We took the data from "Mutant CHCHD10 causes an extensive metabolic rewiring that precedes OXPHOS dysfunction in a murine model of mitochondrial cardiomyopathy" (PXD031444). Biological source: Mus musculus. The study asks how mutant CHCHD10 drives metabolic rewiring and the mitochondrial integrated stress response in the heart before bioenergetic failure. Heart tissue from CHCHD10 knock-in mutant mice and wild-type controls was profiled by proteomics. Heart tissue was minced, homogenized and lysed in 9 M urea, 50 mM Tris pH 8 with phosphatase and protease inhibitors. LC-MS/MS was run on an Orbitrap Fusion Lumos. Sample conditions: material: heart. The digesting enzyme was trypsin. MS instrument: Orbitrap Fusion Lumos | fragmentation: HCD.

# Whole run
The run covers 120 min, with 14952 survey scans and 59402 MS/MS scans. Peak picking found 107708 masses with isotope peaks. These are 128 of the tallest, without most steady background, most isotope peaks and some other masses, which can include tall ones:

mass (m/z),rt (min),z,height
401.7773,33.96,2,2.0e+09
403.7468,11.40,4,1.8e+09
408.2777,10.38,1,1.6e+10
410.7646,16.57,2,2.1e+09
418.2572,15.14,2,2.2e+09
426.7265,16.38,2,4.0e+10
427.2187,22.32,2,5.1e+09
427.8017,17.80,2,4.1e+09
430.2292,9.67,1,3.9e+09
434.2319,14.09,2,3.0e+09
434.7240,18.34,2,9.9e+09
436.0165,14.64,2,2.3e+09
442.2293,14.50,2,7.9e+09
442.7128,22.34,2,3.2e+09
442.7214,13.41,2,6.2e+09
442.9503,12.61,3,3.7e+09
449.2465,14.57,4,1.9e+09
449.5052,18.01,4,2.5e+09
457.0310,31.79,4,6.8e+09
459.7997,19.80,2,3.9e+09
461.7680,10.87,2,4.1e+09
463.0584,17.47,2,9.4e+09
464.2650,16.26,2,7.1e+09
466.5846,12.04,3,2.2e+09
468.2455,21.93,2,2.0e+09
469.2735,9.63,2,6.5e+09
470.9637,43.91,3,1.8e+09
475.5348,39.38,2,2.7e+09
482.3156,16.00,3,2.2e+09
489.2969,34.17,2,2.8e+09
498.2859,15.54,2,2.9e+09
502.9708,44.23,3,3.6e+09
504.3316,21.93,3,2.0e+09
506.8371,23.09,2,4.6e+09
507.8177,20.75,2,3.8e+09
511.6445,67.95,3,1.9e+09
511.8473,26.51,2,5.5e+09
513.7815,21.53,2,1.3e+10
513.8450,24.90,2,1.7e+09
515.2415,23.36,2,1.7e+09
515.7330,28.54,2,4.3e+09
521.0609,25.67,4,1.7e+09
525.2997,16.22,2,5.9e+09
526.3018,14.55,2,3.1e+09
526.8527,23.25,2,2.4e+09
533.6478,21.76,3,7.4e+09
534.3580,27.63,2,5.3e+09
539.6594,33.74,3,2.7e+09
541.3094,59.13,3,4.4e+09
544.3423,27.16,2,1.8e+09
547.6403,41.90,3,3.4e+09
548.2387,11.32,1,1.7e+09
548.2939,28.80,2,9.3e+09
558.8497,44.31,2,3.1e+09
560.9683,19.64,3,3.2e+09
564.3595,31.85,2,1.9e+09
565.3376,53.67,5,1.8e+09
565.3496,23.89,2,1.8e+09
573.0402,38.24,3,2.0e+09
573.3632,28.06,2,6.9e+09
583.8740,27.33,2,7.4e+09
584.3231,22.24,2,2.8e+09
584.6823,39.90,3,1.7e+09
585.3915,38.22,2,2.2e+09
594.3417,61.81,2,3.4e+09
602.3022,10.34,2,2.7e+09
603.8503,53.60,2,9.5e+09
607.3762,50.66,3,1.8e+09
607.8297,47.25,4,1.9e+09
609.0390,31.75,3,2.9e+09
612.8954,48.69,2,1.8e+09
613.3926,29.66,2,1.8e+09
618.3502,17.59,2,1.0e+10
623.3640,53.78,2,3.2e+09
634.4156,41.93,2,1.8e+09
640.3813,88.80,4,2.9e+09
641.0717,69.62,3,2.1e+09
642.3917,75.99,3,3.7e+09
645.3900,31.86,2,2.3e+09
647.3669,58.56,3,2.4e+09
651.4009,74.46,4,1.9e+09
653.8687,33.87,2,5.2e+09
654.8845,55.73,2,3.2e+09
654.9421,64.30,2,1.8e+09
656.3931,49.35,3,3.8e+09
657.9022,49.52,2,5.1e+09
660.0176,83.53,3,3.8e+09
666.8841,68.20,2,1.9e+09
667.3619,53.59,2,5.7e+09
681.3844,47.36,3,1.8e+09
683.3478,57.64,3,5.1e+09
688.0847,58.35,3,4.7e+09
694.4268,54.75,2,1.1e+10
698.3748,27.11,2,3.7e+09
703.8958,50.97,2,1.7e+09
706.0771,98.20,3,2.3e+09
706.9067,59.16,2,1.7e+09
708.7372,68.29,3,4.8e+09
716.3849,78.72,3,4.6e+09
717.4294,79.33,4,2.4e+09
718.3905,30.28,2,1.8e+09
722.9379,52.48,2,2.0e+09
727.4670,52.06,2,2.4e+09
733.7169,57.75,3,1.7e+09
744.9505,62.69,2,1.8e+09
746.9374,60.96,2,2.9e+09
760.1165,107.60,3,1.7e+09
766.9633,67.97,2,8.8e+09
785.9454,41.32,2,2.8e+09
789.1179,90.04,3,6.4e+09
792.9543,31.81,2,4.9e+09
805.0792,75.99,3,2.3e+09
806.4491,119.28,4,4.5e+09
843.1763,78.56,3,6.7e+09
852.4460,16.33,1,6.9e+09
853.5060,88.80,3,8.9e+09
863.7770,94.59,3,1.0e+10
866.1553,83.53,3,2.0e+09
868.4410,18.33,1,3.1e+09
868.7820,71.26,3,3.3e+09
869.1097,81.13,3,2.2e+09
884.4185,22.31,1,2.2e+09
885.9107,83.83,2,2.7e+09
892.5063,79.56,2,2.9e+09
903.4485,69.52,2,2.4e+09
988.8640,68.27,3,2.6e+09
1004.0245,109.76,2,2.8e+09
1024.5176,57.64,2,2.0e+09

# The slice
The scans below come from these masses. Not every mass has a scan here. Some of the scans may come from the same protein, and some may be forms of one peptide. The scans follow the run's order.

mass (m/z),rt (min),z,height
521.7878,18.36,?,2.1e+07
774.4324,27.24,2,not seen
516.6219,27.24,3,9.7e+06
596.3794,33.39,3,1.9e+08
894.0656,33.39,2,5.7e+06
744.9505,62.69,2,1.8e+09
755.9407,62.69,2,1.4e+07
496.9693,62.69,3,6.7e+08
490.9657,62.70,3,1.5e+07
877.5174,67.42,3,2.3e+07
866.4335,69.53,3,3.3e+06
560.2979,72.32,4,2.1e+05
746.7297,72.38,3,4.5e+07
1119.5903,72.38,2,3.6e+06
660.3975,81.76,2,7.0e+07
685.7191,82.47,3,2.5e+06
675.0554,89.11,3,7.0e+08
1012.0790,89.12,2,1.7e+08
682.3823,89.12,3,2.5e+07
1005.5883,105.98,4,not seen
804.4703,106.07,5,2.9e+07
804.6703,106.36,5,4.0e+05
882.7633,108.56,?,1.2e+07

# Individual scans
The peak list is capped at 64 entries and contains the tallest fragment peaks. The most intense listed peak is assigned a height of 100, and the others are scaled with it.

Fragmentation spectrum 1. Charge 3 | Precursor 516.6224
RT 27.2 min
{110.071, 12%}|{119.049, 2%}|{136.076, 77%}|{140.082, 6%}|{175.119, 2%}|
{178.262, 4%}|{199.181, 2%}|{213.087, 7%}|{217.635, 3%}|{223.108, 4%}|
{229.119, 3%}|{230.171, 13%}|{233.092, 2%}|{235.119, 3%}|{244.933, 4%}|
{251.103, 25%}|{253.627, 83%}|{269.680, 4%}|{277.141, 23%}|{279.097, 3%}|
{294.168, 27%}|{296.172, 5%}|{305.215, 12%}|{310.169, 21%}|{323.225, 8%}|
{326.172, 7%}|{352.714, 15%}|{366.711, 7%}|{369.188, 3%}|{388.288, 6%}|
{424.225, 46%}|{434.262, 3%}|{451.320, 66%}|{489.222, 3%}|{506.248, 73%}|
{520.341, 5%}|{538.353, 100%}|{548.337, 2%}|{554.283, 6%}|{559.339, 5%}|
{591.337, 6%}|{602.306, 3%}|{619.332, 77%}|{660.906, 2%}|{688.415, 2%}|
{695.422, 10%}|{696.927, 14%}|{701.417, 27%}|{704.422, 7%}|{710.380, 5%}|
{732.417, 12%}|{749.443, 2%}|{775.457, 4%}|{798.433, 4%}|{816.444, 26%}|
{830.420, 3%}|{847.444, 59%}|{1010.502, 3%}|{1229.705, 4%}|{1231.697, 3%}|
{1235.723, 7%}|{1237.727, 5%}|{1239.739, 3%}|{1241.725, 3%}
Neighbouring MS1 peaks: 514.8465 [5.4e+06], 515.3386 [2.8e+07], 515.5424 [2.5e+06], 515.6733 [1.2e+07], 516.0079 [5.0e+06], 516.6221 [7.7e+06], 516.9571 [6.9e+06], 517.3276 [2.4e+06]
Candidate: HRPDLIDYSK[TMTpro] [0.99]
Interpreted peaks: 110.07 -> imm H, 136.08 -> imm Y, 213.09 -> int PD, 223.11 -> int YS-CO, 229.12 -> int DL, 233.09 -> int YS-H2O, 251.10 -> int YS, 253.63 -> b4^2, 269.68 -> y2^2, 277.14 -> b2-NH3, 279.10 -> int DY, 294.17 -> b2, 305.22 -> cleaved tag, 310.17 -> b5^2, 326.17 -> int PDL, 366.71 -> b6^2, 369.19 -> int RPD, 424.23 -> b7^2, 451.32 -> y1, 489.22 -> b4-NH3, 506.25 -> b4, 520.34 -> y2-H2O, 538.35 -> y2, 554.28 -> int PDLID, 591.34 -> a5, 602.31 -> b5-NH3, 619.33 -> b5, 701.42 -> y3, 704.42 -> a6, 732.42 -> b6, 798.43 -> y4-H2O, 816.44 -> y4, 830.42 -> b7-NH3, 847.44 -> b7, 1010.50 -> b8

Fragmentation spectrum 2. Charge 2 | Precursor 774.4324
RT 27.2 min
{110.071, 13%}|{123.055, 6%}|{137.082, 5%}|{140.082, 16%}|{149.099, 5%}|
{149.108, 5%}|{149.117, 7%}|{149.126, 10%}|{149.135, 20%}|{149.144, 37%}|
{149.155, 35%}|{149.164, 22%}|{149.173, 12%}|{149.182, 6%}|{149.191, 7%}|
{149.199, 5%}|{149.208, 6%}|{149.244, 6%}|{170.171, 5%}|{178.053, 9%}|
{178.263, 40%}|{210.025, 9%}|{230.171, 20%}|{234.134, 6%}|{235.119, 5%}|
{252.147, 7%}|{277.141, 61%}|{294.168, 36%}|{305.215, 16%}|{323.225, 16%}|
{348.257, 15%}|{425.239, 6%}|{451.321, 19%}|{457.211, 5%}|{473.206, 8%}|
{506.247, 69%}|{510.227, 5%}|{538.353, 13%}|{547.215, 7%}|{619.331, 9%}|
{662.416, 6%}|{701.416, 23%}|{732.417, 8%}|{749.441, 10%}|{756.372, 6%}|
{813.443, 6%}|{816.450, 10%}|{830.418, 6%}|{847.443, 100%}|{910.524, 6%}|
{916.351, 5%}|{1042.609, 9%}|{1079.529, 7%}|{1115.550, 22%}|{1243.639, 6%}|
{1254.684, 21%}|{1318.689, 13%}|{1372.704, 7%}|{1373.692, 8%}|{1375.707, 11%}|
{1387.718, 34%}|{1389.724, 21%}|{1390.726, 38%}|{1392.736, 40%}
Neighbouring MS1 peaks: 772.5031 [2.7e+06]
Same neutral mass as scan 1, at another charge and at about the same time. Recurring here: scan 1's b4, b5, b6, b7, y1, y2, y3 and y4.
Candidate: HRPDLIDYSK[TMTpro] [0.99]
Interpreted peaks: 110.07 -> imm H, 277.14 -> b2-NH3, 294.17 -> b2, 305.22 -> cleaved tag, 451.32 -> y1, 506.25 -> b4, 538.35 -> y2, 619.33 -> b5, 701.42 -> y3, 732.42 -> b6, 816.45 -> y4, 830.42 -> b7-NH3, 847.44 -> b7, 1042.61 -> y6, 1079.53 -> b9-H2O, 1254.68 -> y8

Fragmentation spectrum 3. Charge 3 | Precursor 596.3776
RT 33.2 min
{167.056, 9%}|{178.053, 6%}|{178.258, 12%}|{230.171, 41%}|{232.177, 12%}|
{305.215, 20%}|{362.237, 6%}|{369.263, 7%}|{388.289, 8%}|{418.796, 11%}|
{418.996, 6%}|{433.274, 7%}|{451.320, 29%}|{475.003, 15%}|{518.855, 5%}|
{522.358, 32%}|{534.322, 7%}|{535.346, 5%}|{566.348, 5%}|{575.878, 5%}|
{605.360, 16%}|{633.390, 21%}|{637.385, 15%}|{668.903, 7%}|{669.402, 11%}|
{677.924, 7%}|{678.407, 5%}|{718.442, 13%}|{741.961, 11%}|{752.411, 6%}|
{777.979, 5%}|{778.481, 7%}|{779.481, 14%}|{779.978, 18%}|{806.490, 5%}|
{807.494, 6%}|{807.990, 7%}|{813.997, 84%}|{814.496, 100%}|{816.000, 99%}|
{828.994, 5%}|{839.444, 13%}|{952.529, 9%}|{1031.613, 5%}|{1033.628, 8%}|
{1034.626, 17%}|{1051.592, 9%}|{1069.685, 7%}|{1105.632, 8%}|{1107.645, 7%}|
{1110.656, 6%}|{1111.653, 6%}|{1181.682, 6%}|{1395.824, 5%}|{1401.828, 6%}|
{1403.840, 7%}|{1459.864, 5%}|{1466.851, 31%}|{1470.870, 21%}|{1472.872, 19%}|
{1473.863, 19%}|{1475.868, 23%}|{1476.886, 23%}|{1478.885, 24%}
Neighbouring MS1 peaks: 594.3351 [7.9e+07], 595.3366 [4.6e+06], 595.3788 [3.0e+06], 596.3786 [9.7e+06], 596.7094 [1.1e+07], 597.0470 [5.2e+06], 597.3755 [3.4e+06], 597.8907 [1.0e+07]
Candidate: [TMTpro]-GATAIK[TMTpro]DAK[TMTpro] [0.99]
Interpreted peaks: 305.22 -> cleaved tag, 362.24 -> b1, 433.27 -> b2, 451.32 -> y1, 522.36 -> y2, 534.32 -> b3, 535.35 -> y4^2, 575.88 -> b6^2, 605.36 -> b4, 633.39 -> b7^2, 637.39 -> y3, 668.90 -> b8^2, 669.40 -> b8^2 isotope, 677.92 -> y7^2, 718.44 -> b5, 1069.69 -> y4

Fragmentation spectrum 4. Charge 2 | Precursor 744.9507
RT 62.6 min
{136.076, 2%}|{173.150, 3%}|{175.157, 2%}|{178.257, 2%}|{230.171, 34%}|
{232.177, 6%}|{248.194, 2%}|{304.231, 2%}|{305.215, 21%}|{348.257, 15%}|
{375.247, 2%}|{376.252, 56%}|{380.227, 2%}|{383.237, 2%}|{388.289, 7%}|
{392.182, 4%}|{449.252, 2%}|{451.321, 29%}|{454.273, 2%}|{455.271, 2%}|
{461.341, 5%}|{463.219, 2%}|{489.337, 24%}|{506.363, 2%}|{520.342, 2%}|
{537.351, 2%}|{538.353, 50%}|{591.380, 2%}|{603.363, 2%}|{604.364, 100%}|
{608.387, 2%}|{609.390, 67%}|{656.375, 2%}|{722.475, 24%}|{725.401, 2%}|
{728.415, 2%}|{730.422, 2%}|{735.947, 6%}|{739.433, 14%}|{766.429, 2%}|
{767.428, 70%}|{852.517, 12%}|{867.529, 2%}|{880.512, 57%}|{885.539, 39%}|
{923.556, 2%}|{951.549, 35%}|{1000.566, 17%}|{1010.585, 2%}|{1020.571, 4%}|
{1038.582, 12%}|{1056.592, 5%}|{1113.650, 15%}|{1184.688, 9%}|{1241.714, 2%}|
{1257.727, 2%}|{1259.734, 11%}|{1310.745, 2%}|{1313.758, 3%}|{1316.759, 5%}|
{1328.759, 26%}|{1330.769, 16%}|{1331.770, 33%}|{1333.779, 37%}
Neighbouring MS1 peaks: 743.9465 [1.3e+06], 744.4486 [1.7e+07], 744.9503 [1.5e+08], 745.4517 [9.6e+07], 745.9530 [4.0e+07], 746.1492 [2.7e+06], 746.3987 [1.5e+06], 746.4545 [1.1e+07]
Candidate: [TMTpro]-ALDYIASK[TMTpro] [0.99]
Interpreted peaks: 136.08 -> imm Y, 305.22 -> cleaved tag, 348.26 -> a1, 376.25 -> b1, 392.18 -> int LDY, 451.32 -> y1, 461.34 -> a2, 463.22 -> int DYIA, 489.34 -> b2, 520.34 -> y2-H2O, 538.35 -> y2, 591.38 -> y3-H2O, 604.36 -> b3, 609.39 -> y3, 722.48 -> y4, 735.95 -> precursor-H2O^2, 739.43 -> a4, 767.43 -> b4, 852.52 -> a5, 867.53 -> y5-H2O, 880.51 -> b5, 885.54 -> y5, 923.56 -> a6, 951.55 -> b6, 1000.57 -> y6, 1010.59 -> a7, 1020.57 -> b7-H2O, 1038.58 -> b7, 1113.65 -> y7

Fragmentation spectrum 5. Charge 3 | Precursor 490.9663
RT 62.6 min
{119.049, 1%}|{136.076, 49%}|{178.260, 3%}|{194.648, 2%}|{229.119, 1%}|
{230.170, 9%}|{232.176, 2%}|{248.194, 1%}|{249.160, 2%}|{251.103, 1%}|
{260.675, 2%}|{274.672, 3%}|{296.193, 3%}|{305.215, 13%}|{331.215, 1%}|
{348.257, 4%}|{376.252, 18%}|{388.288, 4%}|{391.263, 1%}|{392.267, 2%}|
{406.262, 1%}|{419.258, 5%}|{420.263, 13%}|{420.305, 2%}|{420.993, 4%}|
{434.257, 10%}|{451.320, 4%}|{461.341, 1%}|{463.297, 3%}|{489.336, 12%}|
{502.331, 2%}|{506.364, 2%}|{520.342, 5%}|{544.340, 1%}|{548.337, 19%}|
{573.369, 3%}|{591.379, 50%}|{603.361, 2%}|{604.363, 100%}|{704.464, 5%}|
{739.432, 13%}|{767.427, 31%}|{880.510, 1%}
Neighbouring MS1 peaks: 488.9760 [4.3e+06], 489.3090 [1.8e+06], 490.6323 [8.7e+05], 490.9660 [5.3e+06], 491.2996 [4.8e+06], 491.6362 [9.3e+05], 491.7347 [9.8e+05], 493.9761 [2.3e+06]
Relative to scan 4, this peptide measures about 18.01 Da lighter. Shared peaks include scan 4's b1, b2, b3, b4, b5 and y1. Shifted by that mass: that scan's y2 to 520.34, y3 to 591.38, y4 to 704.46.
Candidate: [TMTpro]-ALDYIAS[Dehydrated]K[TMTpro] [0.90]
Interpreted peaks: 136.08 -> imm Y, 229.12 -> int LD, 260.68 -> y2^2, 296.19 -> y3^2, 305.22 -> cleaved tag, 348.26 -> a1, 376.25 -> b1, 451.32 -> y1, 461.34 -> a2, 489.34 -> b2, 502.33 -> y2-H2O, 520.34 -> y2, 573.37 -> y3-H2O, 591.38 -> y3, 604.36 -> b3, 704.46 -> y4, 739.43 -> a4, 767.43 -> b4, 880.51 -> b5

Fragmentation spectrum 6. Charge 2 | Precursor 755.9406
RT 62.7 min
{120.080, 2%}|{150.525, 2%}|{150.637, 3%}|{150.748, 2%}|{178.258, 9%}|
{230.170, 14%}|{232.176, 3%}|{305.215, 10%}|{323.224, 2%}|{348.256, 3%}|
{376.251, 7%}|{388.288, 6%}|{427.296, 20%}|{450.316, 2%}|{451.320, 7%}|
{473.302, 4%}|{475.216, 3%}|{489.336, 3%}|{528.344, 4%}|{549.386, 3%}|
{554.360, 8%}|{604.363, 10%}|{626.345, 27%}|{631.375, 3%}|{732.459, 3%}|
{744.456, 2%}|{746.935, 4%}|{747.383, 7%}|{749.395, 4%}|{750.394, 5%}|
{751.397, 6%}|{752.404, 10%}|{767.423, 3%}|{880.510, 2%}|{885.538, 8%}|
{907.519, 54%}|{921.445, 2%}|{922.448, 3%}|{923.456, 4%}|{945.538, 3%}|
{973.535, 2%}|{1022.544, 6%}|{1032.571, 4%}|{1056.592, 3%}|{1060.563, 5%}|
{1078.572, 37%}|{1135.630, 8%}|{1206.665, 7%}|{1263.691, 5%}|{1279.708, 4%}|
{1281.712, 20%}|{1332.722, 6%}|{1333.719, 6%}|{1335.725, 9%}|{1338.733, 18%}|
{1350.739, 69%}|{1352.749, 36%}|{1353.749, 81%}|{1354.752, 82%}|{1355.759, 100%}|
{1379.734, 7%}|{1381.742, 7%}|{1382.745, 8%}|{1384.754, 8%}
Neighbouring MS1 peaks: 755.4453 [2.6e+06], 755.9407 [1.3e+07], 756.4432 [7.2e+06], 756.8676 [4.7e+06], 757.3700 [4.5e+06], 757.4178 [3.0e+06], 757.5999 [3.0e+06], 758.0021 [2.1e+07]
Candidate: not identified

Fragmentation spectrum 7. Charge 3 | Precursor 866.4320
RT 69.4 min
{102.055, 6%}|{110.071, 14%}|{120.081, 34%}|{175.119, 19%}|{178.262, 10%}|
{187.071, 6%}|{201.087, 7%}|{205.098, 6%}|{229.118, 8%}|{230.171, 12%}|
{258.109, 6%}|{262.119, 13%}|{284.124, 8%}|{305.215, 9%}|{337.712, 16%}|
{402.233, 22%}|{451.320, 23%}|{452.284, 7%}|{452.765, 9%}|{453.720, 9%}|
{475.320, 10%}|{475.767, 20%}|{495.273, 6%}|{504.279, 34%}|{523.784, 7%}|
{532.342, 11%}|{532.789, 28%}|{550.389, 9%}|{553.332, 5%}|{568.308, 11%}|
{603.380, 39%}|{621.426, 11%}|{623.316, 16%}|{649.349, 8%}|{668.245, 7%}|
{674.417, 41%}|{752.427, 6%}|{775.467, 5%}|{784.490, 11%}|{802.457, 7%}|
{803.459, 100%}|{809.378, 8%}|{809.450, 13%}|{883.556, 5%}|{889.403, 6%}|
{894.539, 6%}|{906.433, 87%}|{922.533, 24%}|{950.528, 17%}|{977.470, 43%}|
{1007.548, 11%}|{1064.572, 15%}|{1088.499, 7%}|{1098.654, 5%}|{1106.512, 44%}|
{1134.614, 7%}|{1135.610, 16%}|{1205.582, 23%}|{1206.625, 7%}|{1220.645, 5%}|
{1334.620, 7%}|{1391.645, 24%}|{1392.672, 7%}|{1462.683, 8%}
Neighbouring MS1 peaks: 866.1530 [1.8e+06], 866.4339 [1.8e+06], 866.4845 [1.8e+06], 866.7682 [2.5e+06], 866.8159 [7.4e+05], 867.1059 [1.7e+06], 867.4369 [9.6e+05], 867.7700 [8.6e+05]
Candidate: [TMTpro]-GLGAAEFGGAAGEVEAPGETFAQ[Deamidated]R [0.95]
Interpreted peaks: 102.06 -> imm E, 120.08 -> imm F, 175.12 -> y1, 187.07 -> int GE, 201.09 -> int AE, 205.10 -> int FG, 229.12 -> int EV, 258.11 -> int AGE, 262.12 -> int FGG, 284.12 -> int PGE, 305.22 -> cleaved tag, 453.72 -> y8^2, 475.32 -> b2, 532.34 -> b3, 603.38 -> b4, 623.32 -> y5, 674.42 -> b5, 775.47 -> a6, 803.46 -> b6, 809.38 -> y7, 889.40 -> y8-NH3, 906.43 -> y8, 922.53 -> a7, 950.53 -> b7, 977.47 -> y9, 1007.55 -> b8, 1064.57 -> b9, 1088.50 -> y10-H2O, 1106.51 -> y10, 1135.61 -> b10, 1205.58 -> y11, 1334.62 -> y12, 1391.65 -> y13, 1462.68 -> y14

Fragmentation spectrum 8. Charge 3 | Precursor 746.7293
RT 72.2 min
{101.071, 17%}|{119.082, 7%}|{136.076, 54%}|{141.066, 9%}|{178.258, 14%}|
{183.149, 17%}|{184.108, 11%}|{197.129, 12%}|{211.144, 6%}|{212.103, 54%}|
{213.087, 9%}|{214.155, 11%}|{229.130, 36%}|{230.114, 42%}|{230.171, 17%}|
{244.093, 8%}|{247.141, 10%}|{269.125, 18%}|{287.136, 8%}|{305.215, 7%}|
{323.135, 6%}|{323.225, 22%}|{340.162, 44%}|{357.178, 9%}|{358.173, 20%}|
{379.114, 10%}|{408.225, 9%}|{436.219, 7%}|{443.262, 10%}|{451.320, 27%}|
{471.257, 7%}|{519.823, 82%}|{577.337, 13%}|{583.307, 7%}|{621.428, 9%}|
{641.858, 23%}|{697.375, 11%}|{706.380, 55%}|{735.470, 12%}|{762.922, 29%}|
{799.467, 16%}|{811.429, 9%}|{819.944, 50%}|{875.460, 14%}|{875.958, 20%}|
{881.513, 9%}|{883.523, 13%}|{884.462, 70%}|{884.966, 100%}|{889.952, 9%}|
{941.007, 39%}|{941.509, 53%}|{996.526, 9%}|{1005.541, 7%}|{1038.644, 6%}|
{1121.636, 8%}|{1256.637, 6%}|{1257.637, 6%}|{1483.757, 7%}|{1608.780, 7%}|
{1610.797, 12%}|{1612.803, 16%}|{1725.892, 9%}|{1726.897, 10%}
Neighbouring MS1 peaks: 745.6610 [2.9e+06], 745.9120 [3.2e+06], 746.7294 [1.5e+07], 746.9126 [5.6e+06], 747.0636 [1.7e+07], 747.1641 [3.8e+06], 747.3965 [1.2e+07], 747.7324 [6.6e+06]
Candidate: AGTQIENIEEDFRNGLK[TMTpro] [0.99]
Interpreted peaks: 101.07 -> a2, 212.10 -> b3-H2O, 230.11 -> b3, 244.09 -> int EN, 269.13 -> int GTQ-H2O, 287.14 -> int GTQ, 305.22 -> cleaved tag, 340.16 -> b4-H2O, 357.18 -> int IEN, 358.17 -> b4, 443.26 -> a5, 451.32 -> y1, 471.26 -> b5, 519.82 -> y6^2, 577.34 -> y7^2, 621.43 -> y3, 641.86 -> y8^2, 697.38 -> y9-H2O^2, 706.38 -> y9^2, 735.47 -> y4, 762.92 -> y10^2, 811.43 -> y11-NH3^2, 819.94 -> y11^2, 875.46 -> y12-H2O^2, 875.96 -> y12-NH3^2, 884.46 -> y12^2, 884.97 -> y12^2 isotope, 941.01 -> y13^2, 941.51 -> y13^2 isotope, 996.53 -> y14-NH3^2, 1038.64 -> y6

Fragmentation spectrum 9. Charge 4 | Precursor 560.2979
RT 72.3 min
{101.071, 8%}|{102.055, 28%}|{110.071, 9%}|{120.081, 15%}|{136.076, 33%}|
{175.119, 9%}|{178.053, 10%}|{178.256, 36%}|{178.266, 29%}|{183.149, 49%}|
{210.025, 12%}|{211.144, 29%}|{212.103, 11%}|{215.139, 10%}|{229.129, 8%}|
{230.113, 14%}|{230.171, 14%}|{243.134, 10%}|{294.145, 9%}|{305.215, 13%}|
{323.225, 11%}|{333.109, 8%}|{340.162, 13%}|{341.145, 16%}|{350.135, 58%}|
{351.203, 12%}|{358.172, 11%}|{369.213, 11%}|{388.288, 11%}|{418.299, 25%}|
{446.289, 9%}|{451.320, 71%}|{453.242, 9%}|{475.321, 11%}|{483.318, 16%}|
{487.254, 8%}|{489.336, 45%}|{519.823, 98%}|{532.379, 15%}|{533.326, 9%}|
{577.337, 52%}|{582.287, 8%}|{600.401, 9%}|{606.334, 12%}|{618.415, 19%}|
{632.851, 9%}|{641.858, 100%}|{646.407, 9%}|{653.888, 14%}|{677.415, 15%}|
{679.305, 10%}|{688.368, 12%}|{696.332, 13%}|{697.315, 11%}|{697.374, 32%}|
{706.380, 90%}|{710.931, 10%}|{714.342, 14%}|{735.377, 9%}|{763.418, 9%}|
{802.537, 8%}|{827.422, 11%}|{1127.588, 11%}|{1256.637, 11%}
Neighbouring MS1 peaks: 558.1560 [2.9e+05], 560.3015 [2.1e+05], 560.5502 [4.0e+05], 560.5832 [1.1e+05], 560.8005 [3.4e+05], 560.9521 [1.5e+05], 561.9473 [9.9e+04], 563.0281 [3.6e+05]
Same neutral mass as scan 8, in a different charge state and at about the same time. Recurring here: scan 8's b3, b4, y1, y6^2, y7^2, y8^2 and y9^2.
Candidate: AGTQIENIEEDFRNGLK[TMTpro] [0.99]
Interpreted peaks: 101.07 -> a2, 102.06 -> imm E, 120.08 -> imm F, 212.10 -> b3-H2O, 215.14 -> int IE-CO, 230.11 -> b3, 243.13 -> int IE, 305.22 -> cleaved tag, 340.16 -> b4-H2O, 341.15 -> b4-NH3, 358.17 -> b4, 446.29 -> y5^2, 451.32 -> y1, 453.24 -> b5-H2O, 519.82 -> y6^2, 577.34 -> y7^2, 582.29 -> b6-H2O, 632.85 -> y8-H2O^2, 641.86 -> y8^2, 696.33 -> b7-H2O, 697.32 -> b7-NH3, 697.37 -> y9-H2O^2, 706.38 -> y9^2, 714.34 -> b7, 827.42 -> b8

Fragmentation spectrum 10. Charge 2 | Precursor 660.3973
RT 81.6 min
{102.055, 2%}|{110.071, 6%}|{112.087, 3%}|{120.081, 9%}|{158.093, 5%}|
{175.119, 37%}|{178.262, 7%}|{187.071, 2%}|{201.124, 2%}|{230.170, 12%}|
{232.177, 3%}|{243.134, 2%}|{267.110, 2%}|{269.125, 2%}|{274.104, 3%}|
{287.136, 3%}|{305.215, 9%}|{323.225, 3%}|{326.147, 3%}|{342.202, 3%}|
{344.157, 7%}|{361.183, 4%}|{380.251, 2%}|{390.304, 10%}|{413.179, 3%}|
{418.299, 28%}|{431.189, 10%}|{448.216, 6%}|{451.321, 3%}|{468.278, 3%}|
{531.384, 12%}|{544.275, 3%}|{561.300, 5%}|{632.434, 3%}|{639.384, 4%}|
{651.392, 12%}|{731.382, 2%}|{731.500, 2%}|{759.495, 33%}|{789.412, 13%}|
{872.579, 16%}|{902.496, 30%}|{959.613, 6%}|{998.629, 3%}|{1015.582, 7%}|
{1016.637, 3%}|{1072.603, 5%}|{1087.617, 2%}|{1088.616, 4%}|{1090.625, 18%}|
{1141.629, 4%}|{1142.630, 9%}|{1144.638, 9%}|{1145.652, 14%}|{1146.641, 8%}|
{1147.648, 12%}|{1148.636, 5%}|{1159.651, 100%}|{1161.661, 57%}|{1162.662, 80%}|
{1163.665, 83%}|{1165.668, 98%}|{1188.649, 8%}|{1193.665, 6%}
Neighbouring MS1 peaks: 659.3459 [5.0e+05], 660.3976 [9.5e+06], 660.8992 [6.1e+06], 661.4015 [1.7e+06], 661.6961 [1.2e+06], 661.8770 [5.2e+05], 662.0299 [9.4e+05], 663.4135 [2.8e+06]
Candidate: [TMTpro]-LLEVLSGER [0.50] / [TMTpro]-LLEVISGER [0.50]
Interpreted peaks for the first candidate: 102.06 -> imm E, 112.09 -> imm R-NH3, 158.09 -> y1-NH3, 175.12 -> y1, 274.10 -> int SGE, 287.14 -> y2-NH3, 305.22 -> cleaved tag, 342.20 -> int LEV, 344.16 -> y3-NH3, 361.18 -> y3, 390.30 -> a1, 418.30 -> b1, 431.19 -> y4-NH3, 448.22 -> y4, 531.38 -> b2, 544.28 -> y5-NH3, 561.30 -> y5, 632.43 -> a3, 651.39 -> precursor-H2O^2, 731.50 -> a4, 759.50 -> b4, 789.41 -> y7, 872.58 -> b5, 902.50 -> y8, 959.61 -> b6, 998.63 -> b7-H2O, 1016.64 -> b7

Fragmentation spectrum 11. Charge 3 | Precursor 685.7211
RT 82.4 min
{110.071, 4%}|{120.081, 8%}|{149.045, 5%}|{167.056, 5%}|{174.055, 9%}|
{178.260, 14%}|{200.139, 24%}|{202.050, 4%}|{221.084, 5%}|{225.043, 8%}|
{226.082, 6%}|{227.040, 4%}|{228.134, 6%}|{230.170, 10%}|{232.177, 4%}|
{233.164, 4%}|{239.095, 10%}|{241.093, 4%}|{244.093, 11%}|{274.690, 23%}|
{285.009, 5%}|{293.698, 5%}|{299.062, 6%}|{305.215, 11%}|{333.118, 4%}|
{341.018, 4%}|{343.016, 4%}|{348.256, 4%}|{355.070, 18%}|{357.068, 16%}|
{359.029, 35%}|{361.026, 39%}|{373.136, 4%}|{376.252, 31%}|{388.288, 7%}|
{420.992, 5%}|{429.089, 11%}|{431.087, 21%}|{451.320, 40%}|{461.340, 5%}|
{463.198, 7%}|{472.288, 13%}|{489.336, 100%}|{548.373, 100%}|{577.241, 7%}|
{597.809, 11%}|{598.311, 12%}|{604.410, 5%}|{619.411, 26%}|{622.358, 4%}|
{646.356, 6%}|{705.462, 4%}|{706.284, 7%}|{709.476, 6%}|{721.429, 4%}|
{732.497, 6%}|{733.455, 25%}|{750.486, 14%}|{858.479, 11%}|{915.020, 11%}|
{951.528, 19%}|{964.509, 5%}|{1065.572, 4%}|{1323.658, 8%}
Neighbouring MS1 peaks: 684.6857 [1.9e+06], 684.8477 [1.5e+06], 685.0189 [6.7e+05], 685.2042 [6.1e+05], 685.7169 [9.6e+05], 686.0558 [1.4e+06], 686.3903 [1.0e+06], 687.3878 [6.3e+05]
Candidate: [TMTpro]-ALPFW[Dioxidation]NEEIAPK[TMTpro] [0.90]
Interpreted peaks: 120.08 -> imm F, 226.08 -> int NE-H2O, 244.09 -> int NE, 274.69 -> y2^2, 305.22 -> cleaved tag, 333.12 -> int W[Dioxidation]N, 348.26 -> a1, 373.14 -> int NEE, 376.25 -> b1, 451.32 -> y1, 461.34 -> a2, 463.20 -> int PFW[Dioxidation], 489.34 -> b2, 548.37 -> y2, 577.24 -> int PFW[Dioxidation]N, 619.41 -> y3, 705.46 -> a4, 706.28 -> int PFW[Dioxidation]NE, 732.50 -> y4, 733.46 -> b4, 951.53 -> b5, 1065.57 -> b6, 1323.66 -> b8

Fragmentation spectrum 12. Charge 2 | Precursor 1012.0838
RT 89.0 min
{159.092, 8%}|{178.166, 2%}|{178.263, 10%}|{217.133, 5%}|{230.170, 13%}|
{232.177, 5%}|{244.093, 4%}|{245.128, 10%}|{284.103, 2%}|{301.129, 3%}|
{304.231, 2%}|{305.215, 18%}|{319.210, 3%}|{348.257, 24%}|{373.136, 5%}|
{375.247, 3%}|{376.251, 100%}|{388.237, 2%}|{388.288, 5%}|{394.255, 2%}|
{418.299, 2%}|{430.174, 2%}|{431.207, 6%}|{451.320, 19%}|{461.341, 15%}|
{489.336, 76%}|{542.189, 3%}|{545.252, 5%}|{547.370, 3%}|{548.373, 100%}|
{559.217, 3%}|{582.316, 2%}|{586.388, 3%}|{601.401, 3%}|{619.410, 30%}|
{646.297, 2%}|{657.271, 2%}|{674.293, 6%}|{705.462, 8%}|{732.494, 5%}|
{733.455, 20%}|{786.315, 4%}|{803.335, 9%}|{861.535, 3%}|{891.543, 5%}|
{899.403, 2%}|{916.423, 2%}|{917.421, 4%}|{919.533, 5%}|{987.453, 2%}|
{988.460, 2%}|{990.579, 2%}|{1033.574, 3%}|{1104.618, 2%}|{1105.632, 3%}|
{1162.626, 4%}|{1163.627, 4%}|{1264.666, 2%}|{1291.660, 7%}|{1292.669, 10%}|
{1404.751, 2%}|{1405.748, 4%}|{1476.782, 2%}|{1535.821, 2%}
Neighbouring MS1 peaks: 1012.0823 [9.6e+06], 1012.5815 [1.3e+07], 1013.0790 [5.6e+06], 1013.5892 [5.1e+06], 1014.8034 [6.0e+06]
Relative to scan 11, the neutral mass is about 31.99 Da lighter. Shared peaks include scan 11's b1, b2, b4, y1, y2, y3 and y4. Shifted by that mass: scan 11's b5 to 919.53, b6 to 1033.57, b8 to 1291.66.
Candidate: [TMTpro]-ALPFWNEEIAPK[TMTpro] [0.99]
Interpreted peaks: 159.09 -> imm W, 217.13 -> int PF-CO, 244.09 -> int NE, 245.13 -> int PF, 301.13 -> int WN, 305.22 -> cleaved tag, 348.26 -> a1, 373.14 -> int NEE, 376.25 -> b1, 430.17 -> int WNE, 431.21 -> int PFW, 451.32 -> y1, 461.34 -> a2, 489.34 -> b2, 545.25 -> int PFWN, 548.37 -> y2, 559.22 -> int WNEE, 586.39 -> b3, 601.40 -> y3-H2O, 619.41 -> y3, 674.29 -> int PFWNE, 705.46 -> a4, 732.49 -> y4, 733.46 -> b4, 803.34 -> int PFWNEE, 861.54 -> y5, 891.54 -> a5, 919.53 -> b5, 990.58 -> y6, 1033.57 -> b6, 1104.62 -> y7, 1162.63 -> b7, 1163.63 -> b7 isotope, 1291.66 -> b8, 1292.67 -> b8 isotope, 1404.75 -> b9

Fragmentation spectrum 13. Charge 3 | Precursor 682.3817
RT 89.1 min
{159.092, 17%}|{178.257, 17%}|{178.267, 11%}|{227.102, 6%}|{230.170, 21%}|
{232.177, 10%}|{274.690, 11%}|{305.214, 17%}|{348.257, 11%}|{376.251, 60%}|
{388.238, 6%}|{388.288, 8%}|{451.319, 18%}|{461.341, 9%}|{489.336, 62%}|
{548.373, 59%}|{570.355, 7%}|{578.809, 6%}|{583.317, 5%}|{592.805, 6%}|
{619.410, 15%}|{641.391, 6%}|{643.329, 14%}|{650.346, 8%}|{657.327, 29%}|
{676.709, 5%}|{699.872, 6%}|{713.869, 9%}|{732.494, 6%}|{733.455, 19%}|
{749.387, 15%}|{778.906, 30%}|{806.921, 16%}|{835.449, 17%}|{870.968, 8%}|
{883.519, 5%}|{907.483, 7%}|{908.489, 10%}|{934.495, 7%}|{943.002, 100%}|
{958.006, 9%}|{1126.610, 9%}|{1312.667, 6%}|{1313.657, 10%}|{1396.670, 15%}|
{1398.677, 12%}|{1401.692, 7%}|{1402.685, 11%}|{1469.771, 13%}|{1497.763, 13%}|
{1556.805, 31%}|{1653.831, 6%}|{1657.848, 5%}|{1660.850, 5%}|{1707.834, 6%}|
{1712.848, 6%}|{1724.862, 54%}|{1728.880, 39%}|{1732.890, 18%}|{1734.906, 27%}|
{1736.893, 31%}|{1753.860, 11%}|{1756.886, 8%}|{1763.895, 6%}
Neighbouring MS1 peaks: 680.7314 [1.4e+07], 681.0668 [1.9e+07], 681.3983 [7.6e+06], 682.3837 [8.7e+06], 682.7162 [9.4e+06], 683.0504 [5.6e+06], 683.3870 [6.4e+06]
Compared with scan 12, this peptide measures about 21.97 Da heavier. Recurring here: that scan's b1, b2, b4, y1, y2, y3 and y4. Shifted by that mass: scan 12's b8 to 1313.66, y7 to 1126.61.
Candidate: [TMTpro]-ALPFWNEEIAPK[TMTpro] + a sodium ion in place of a proton (+21.982 Da) (site open) [0.90]
Interpreted peaks: 159.09 -> imm W, 274.69 -> y2^2, 305.21 -> cleaved tag, 348.26 -> a1, 376.25 -> b1, 451.32 -> y1, 461.34 -> a2, 489.34 -> b2, 548.37 -> y2, 619.41 -> y3, 676.71 -> precursor-NH3^3, 732.49 -> y4, 733.46 -> b4, 778.91 -> y10^2, 835.45 -> y11^2, 1126.61 -> y7, 1313.66 -> b8, 1469.77 -> a10, 1497.76 -> b10, 1556.81 -> y10

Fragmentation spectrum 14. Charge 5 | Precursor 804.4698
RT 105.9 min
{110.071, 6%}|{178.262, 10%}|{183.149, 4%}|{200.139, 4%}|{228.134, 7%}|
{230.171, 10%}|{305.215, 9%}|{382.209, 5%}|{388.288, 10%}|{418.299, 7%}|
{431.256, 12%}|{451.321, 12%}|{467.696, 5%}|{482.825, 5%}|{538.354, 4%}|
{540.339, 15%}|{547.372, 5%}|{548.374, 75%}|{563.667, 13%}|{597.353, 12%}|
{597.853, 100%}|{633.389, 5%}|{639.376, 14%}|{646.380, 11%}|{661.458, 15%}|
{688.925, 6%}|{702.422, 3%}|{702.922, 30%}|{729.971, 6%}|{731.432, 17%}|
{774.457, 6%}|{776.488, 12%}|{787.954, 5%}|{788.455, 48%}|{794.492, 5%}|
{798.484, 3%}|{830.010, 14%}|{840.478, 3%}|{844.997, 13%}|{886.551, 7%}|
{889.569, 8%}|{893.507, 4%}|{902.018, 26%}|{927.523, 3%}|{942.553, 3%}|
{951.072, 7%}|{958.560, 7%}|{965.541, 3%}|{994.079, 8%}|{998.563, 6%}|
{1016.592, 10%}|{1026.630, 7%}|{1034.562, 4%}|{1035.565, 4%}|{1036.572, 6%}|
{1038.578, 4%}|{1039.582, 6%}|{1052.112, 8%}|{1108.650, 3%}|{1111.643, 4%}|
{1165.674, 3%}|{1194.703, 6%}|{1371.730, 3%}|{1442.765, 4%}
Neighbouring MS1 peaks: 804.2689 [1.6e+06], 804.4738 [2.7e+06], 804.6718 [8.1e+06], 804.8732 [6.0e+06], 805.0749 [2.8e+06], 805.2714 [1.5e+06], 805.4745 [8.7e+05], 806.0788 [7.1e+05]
Candidate: [TMTpro]-LNK[TMTpro]DDPIGNINLAMEIAEK[TMTpro]HLDIPK[TMTpro] [0.99]
Interpreted peaks: 110.07 -> imm H, 200.14 -> int NI-CO, 228.13 -> int NI, 305.22 -> cleaved tag, 382.21 -> int PIGN, 418.30 -> b1, 451.32 -> y1, 482.83 -> b3^2, 540.34 -> b4^2, 548.37 -> y2, 597.85 -> b5^2, 633.39 -> int AEK[TMTpro], 646.38 -> b6^2, 661.46 -> y3, 702.92 -> b7^2, 729.97 -> y7^2, 731.43 -> b8^2, 776.49 -> y4, 788.46 -> b9^2, 794.49 -> y8^2, 798.48 -> int K[TMTpro]HLD, 830.01 -> y9^2, 845.00 -> b10^2, 886.55 -> y10^2, 889.57 -> y5, 893.51 -> b11-NH3^2, 902.02 -> b11^2, 942.55 -> y11-NH3^2, 951.07 -> y11^2, 958.56 -> b12^2, 994.08 -> b13^2, 1016.59 -> y12^2, 1026.63 -> y6, 1052.11 -> y13^2, 1108.65 -> y14^2, 1165.67 -> y15^2, 1194.70 -> b5

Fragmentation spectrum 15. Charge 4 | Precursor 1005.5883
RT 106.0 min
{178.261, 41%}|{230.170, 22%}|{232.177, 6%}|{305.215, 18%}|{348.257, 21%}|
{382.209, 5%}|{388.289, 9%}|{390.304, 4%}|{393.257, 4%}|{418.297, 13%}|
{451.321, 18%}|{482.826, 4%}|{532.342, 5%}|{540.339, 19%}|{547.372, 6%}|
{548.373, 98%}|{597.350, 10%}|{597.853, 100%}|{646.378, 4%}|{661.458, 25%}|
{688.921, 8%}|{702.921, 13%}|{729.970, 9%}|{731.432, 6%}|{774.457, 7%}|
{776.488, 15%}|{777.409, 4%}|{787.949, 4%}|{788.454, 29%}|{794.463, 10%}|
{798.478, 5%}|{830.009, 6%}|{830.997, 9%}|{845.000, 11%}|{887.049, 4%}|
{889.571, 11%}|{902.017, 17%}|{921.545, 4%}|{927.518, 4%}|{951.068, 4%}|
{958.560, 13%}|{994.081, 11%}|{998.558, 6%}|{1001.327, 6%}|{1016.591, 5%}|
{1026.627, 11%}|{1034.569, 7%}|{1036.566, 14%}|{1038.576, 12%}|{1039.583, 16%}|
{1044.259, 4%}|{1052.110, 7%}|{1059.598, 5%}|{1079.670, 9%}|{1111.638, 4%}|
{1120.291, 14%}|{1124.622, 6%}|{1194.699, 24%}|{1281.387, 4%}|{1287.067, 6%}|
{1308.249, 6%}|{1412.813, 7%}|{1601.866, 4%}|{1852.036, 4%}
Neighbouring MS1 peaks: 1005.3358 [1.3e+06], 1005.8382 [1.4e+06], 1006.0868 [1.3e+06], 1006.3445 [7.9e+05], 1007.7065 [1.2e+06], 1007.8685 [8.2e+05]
Candidate: [TMTpro]-LNK[TMTpro]DDPIGNINLAMEIAEK[TMTpro]HLDIPK[TMTpro] isolated at M+1 [0.99]
Interpreted peaks: 305.22 -> cleaved tag, 382.21 -> int PIGN, 390.30 -> a1, 418.30 -> b1, 451.32 -> y1, 482.83 -> b3^2, 532.34 -> b2, 540.34 -> b4^2, 548.37 -> y2, 597.85 -> b5^2, 646.38 -> b6^2, 661.46 -> y3, 702.92 -> b7^2, 729.97 -> y7^2, 731.43 -> b8^2, 776.49 -> y4, 777.41 -> int NK[TMTpro]DD, 788.45 -> b9^2, 798.48 -> int K[TMTpro]HLD, 830.01 -> y9^2, 845.00 -> b10^2, 889.57 -> y5, 902.02 -> b11^2, 951.07 -> y11^2, 958.56 -> b12^2, 994.08 -> b13^2, 1016.59 -> y12^2, 1026.63 -> y6, 1052.11 -> y13^2, 1059.60 -> b14^2, 1079.67 -> b4, 1194.70 -> b5, 1412.81 -> y20^2

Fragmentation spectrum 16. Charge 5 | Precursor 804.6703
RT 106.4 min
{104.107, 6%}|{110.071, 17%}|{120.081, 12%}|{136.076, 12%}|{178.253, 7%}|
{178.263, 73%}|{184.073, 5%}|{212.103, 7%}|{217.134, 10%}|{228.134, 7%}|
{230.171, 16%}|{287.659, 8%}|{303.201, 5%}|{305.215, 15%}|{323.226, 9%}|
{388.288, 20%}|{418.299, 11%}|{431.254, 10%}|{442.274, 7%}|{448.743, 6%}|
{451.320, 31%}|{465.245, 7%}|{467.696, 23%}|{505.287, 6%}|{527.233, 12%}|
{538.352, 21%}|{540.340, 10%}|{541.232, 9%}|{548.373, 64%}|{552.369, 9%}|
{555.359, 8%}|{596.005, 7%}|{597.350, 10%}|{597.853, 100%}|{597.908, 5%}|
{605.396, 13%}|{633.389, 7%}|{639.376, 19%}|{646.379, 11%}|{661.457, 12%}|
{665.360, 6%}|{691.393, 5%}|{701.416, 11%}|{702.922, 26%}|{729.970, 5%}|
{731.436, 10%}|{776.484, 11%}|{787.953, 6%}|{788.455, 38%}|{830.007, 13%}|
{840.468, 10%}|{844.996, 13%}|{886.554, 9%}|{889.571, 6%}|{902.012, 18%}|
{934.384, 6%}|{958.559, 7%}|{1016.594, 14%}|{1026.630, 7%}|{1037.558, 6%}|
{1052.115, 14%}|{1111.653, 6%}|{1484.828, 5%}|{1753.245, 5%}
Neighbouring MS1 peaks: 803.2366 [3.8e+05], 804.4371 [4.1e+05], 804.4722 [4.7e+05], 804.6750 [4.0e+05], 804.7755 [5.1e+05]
Candidate: [TMTpro]-LNK[TMTpro]DDPIGNINLAMEIAEK[TMTpro]HLDIPK[TMTpro] isolated at M+1 [0.99]
Interpreted peaks: 110.07 -> imm H, 228.13 -> int NI, 305.22 -> cleaved tag, 418.30 -> b1, 451.32 -> y1, 540.34 -> b4^2, 548.37 -> y2, 597.85 -> b5^2, 633.39 -> int AEK[TMTpro], 646.38 -> b6^2, 661.46 -> y3, 702.92 -> b7^2, 729.97 -> y7^2, 731.44 -> b8^2, 776.48 -> y4, 788.46 -> b9^2, 830.01 -> y9^2, 845.00 -> b10^2, 886.55 -> y10^2, 889.57 -> y5, 902.01 -> b11^2, 958.56 -> b12^2, 1016.59 -> y12^2, 1026.63 -> y6, 1052.12 -> y13^2

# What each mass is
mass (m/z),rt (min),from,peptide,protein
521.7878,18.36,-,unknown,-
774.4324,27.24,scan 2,HRPDLIDYSK[TMTpro],Actn2
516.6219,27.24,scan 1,HRPDLIDYSK[TMTpro],Actn2
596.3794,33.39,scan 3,[TMTpro]-GATAIK[TMTpro]DAK[TMTpro],Pgam2
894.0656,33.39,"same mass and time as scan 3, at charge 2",[TMTpro]-GATAIK[TMTpro]DAK[TMTpro],Pgam2
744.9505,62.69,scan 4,[TMTpro]-ALDYIASK[TMTpro],Actn2
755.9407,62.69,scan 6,unknown,-
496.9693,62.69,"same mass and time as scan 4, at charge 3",[TMTpro]-ALDYIASK[TMTpro],Actn2
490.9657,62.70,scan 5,[TMTpro]-ALDYIAS[Dehydrated]K[TMTpro],Actn2
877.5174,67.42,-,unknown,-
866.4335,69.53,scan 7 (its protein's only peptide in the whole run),[TMTpro]-GLGAAEFGGAAGEVEAPGETFAQ[Deamidated]R,Polr2m (rests on one peptide)
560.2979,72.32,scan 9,AGTQIENIEEDFRNGLK[TMTpro],Actn2 (or a close relative)
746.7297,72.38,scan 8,AGTQIENIEEDFRNGLK[TMTpro],Actn2 (or a close relative)
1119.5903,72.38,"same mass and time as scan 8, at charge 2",AGTQIENIEEDFRNGLK[TMTpro],Actn2 (or a close relative)
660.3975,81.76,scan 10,[TMTpro]-LLEVLSGER (I or L uncertain),Actn2 (or a close relative)
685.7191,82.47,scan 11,[TMTpro]-ALPFW[Dioxidation]NEEIAPK[TMTpro],Pgam2
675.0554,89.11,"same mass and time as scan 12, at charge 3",[TMTpro]-ALPFWNEEIAPK[TMTpro],Pgam2
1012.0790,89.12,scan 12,[TMTpro]-ALPFWNEEIAPK[TMTpro],Pgam2
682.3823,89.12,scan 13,"[TMTpro]-ALPFWNEEIAPK[TMTpro], carrying a sodium ion in place of a proton (+21.982 Da) at an undetermined site",Pgam2
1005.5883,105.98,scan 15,[TMTpro]-LNK[TMTpro]DDPIGNINLAMEIAEK[TMTpro]HLDIPK[TMTpro] isolated at M+1,Actn2
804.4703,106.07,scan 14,[TMTpro]-LNK[TMTpro]DDPIGNINLAMEIAEK[TMTpro]HLDIPK[TMTpro],Actn2
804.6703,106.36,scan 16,[TMTpro]-LNK[TMTpro]DDPIGNINLAMEIAEK[TMTpro]HLDIPK[TMTpro] isolated at M+1,Actn2
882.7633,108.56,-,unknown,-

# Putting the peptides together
- Scans 1, 2, 4, 5, 8, 9, 10, 14, 15 and 16: 5 peptides of Alpha-actinin-2 (Actn2, Q9JI91). These scans cover residues 55-71, 75-83, 103-110 and 193-227 of its 894 residues. 2 of the peptides could also come from a close relative.
- Scans 3, 11, 12 and 13: 2 peptides of Phosphoglycerate mutase 2 (Pgam2, O70250). These scans cover residues 41-49 and 163-174 of its 253 residues.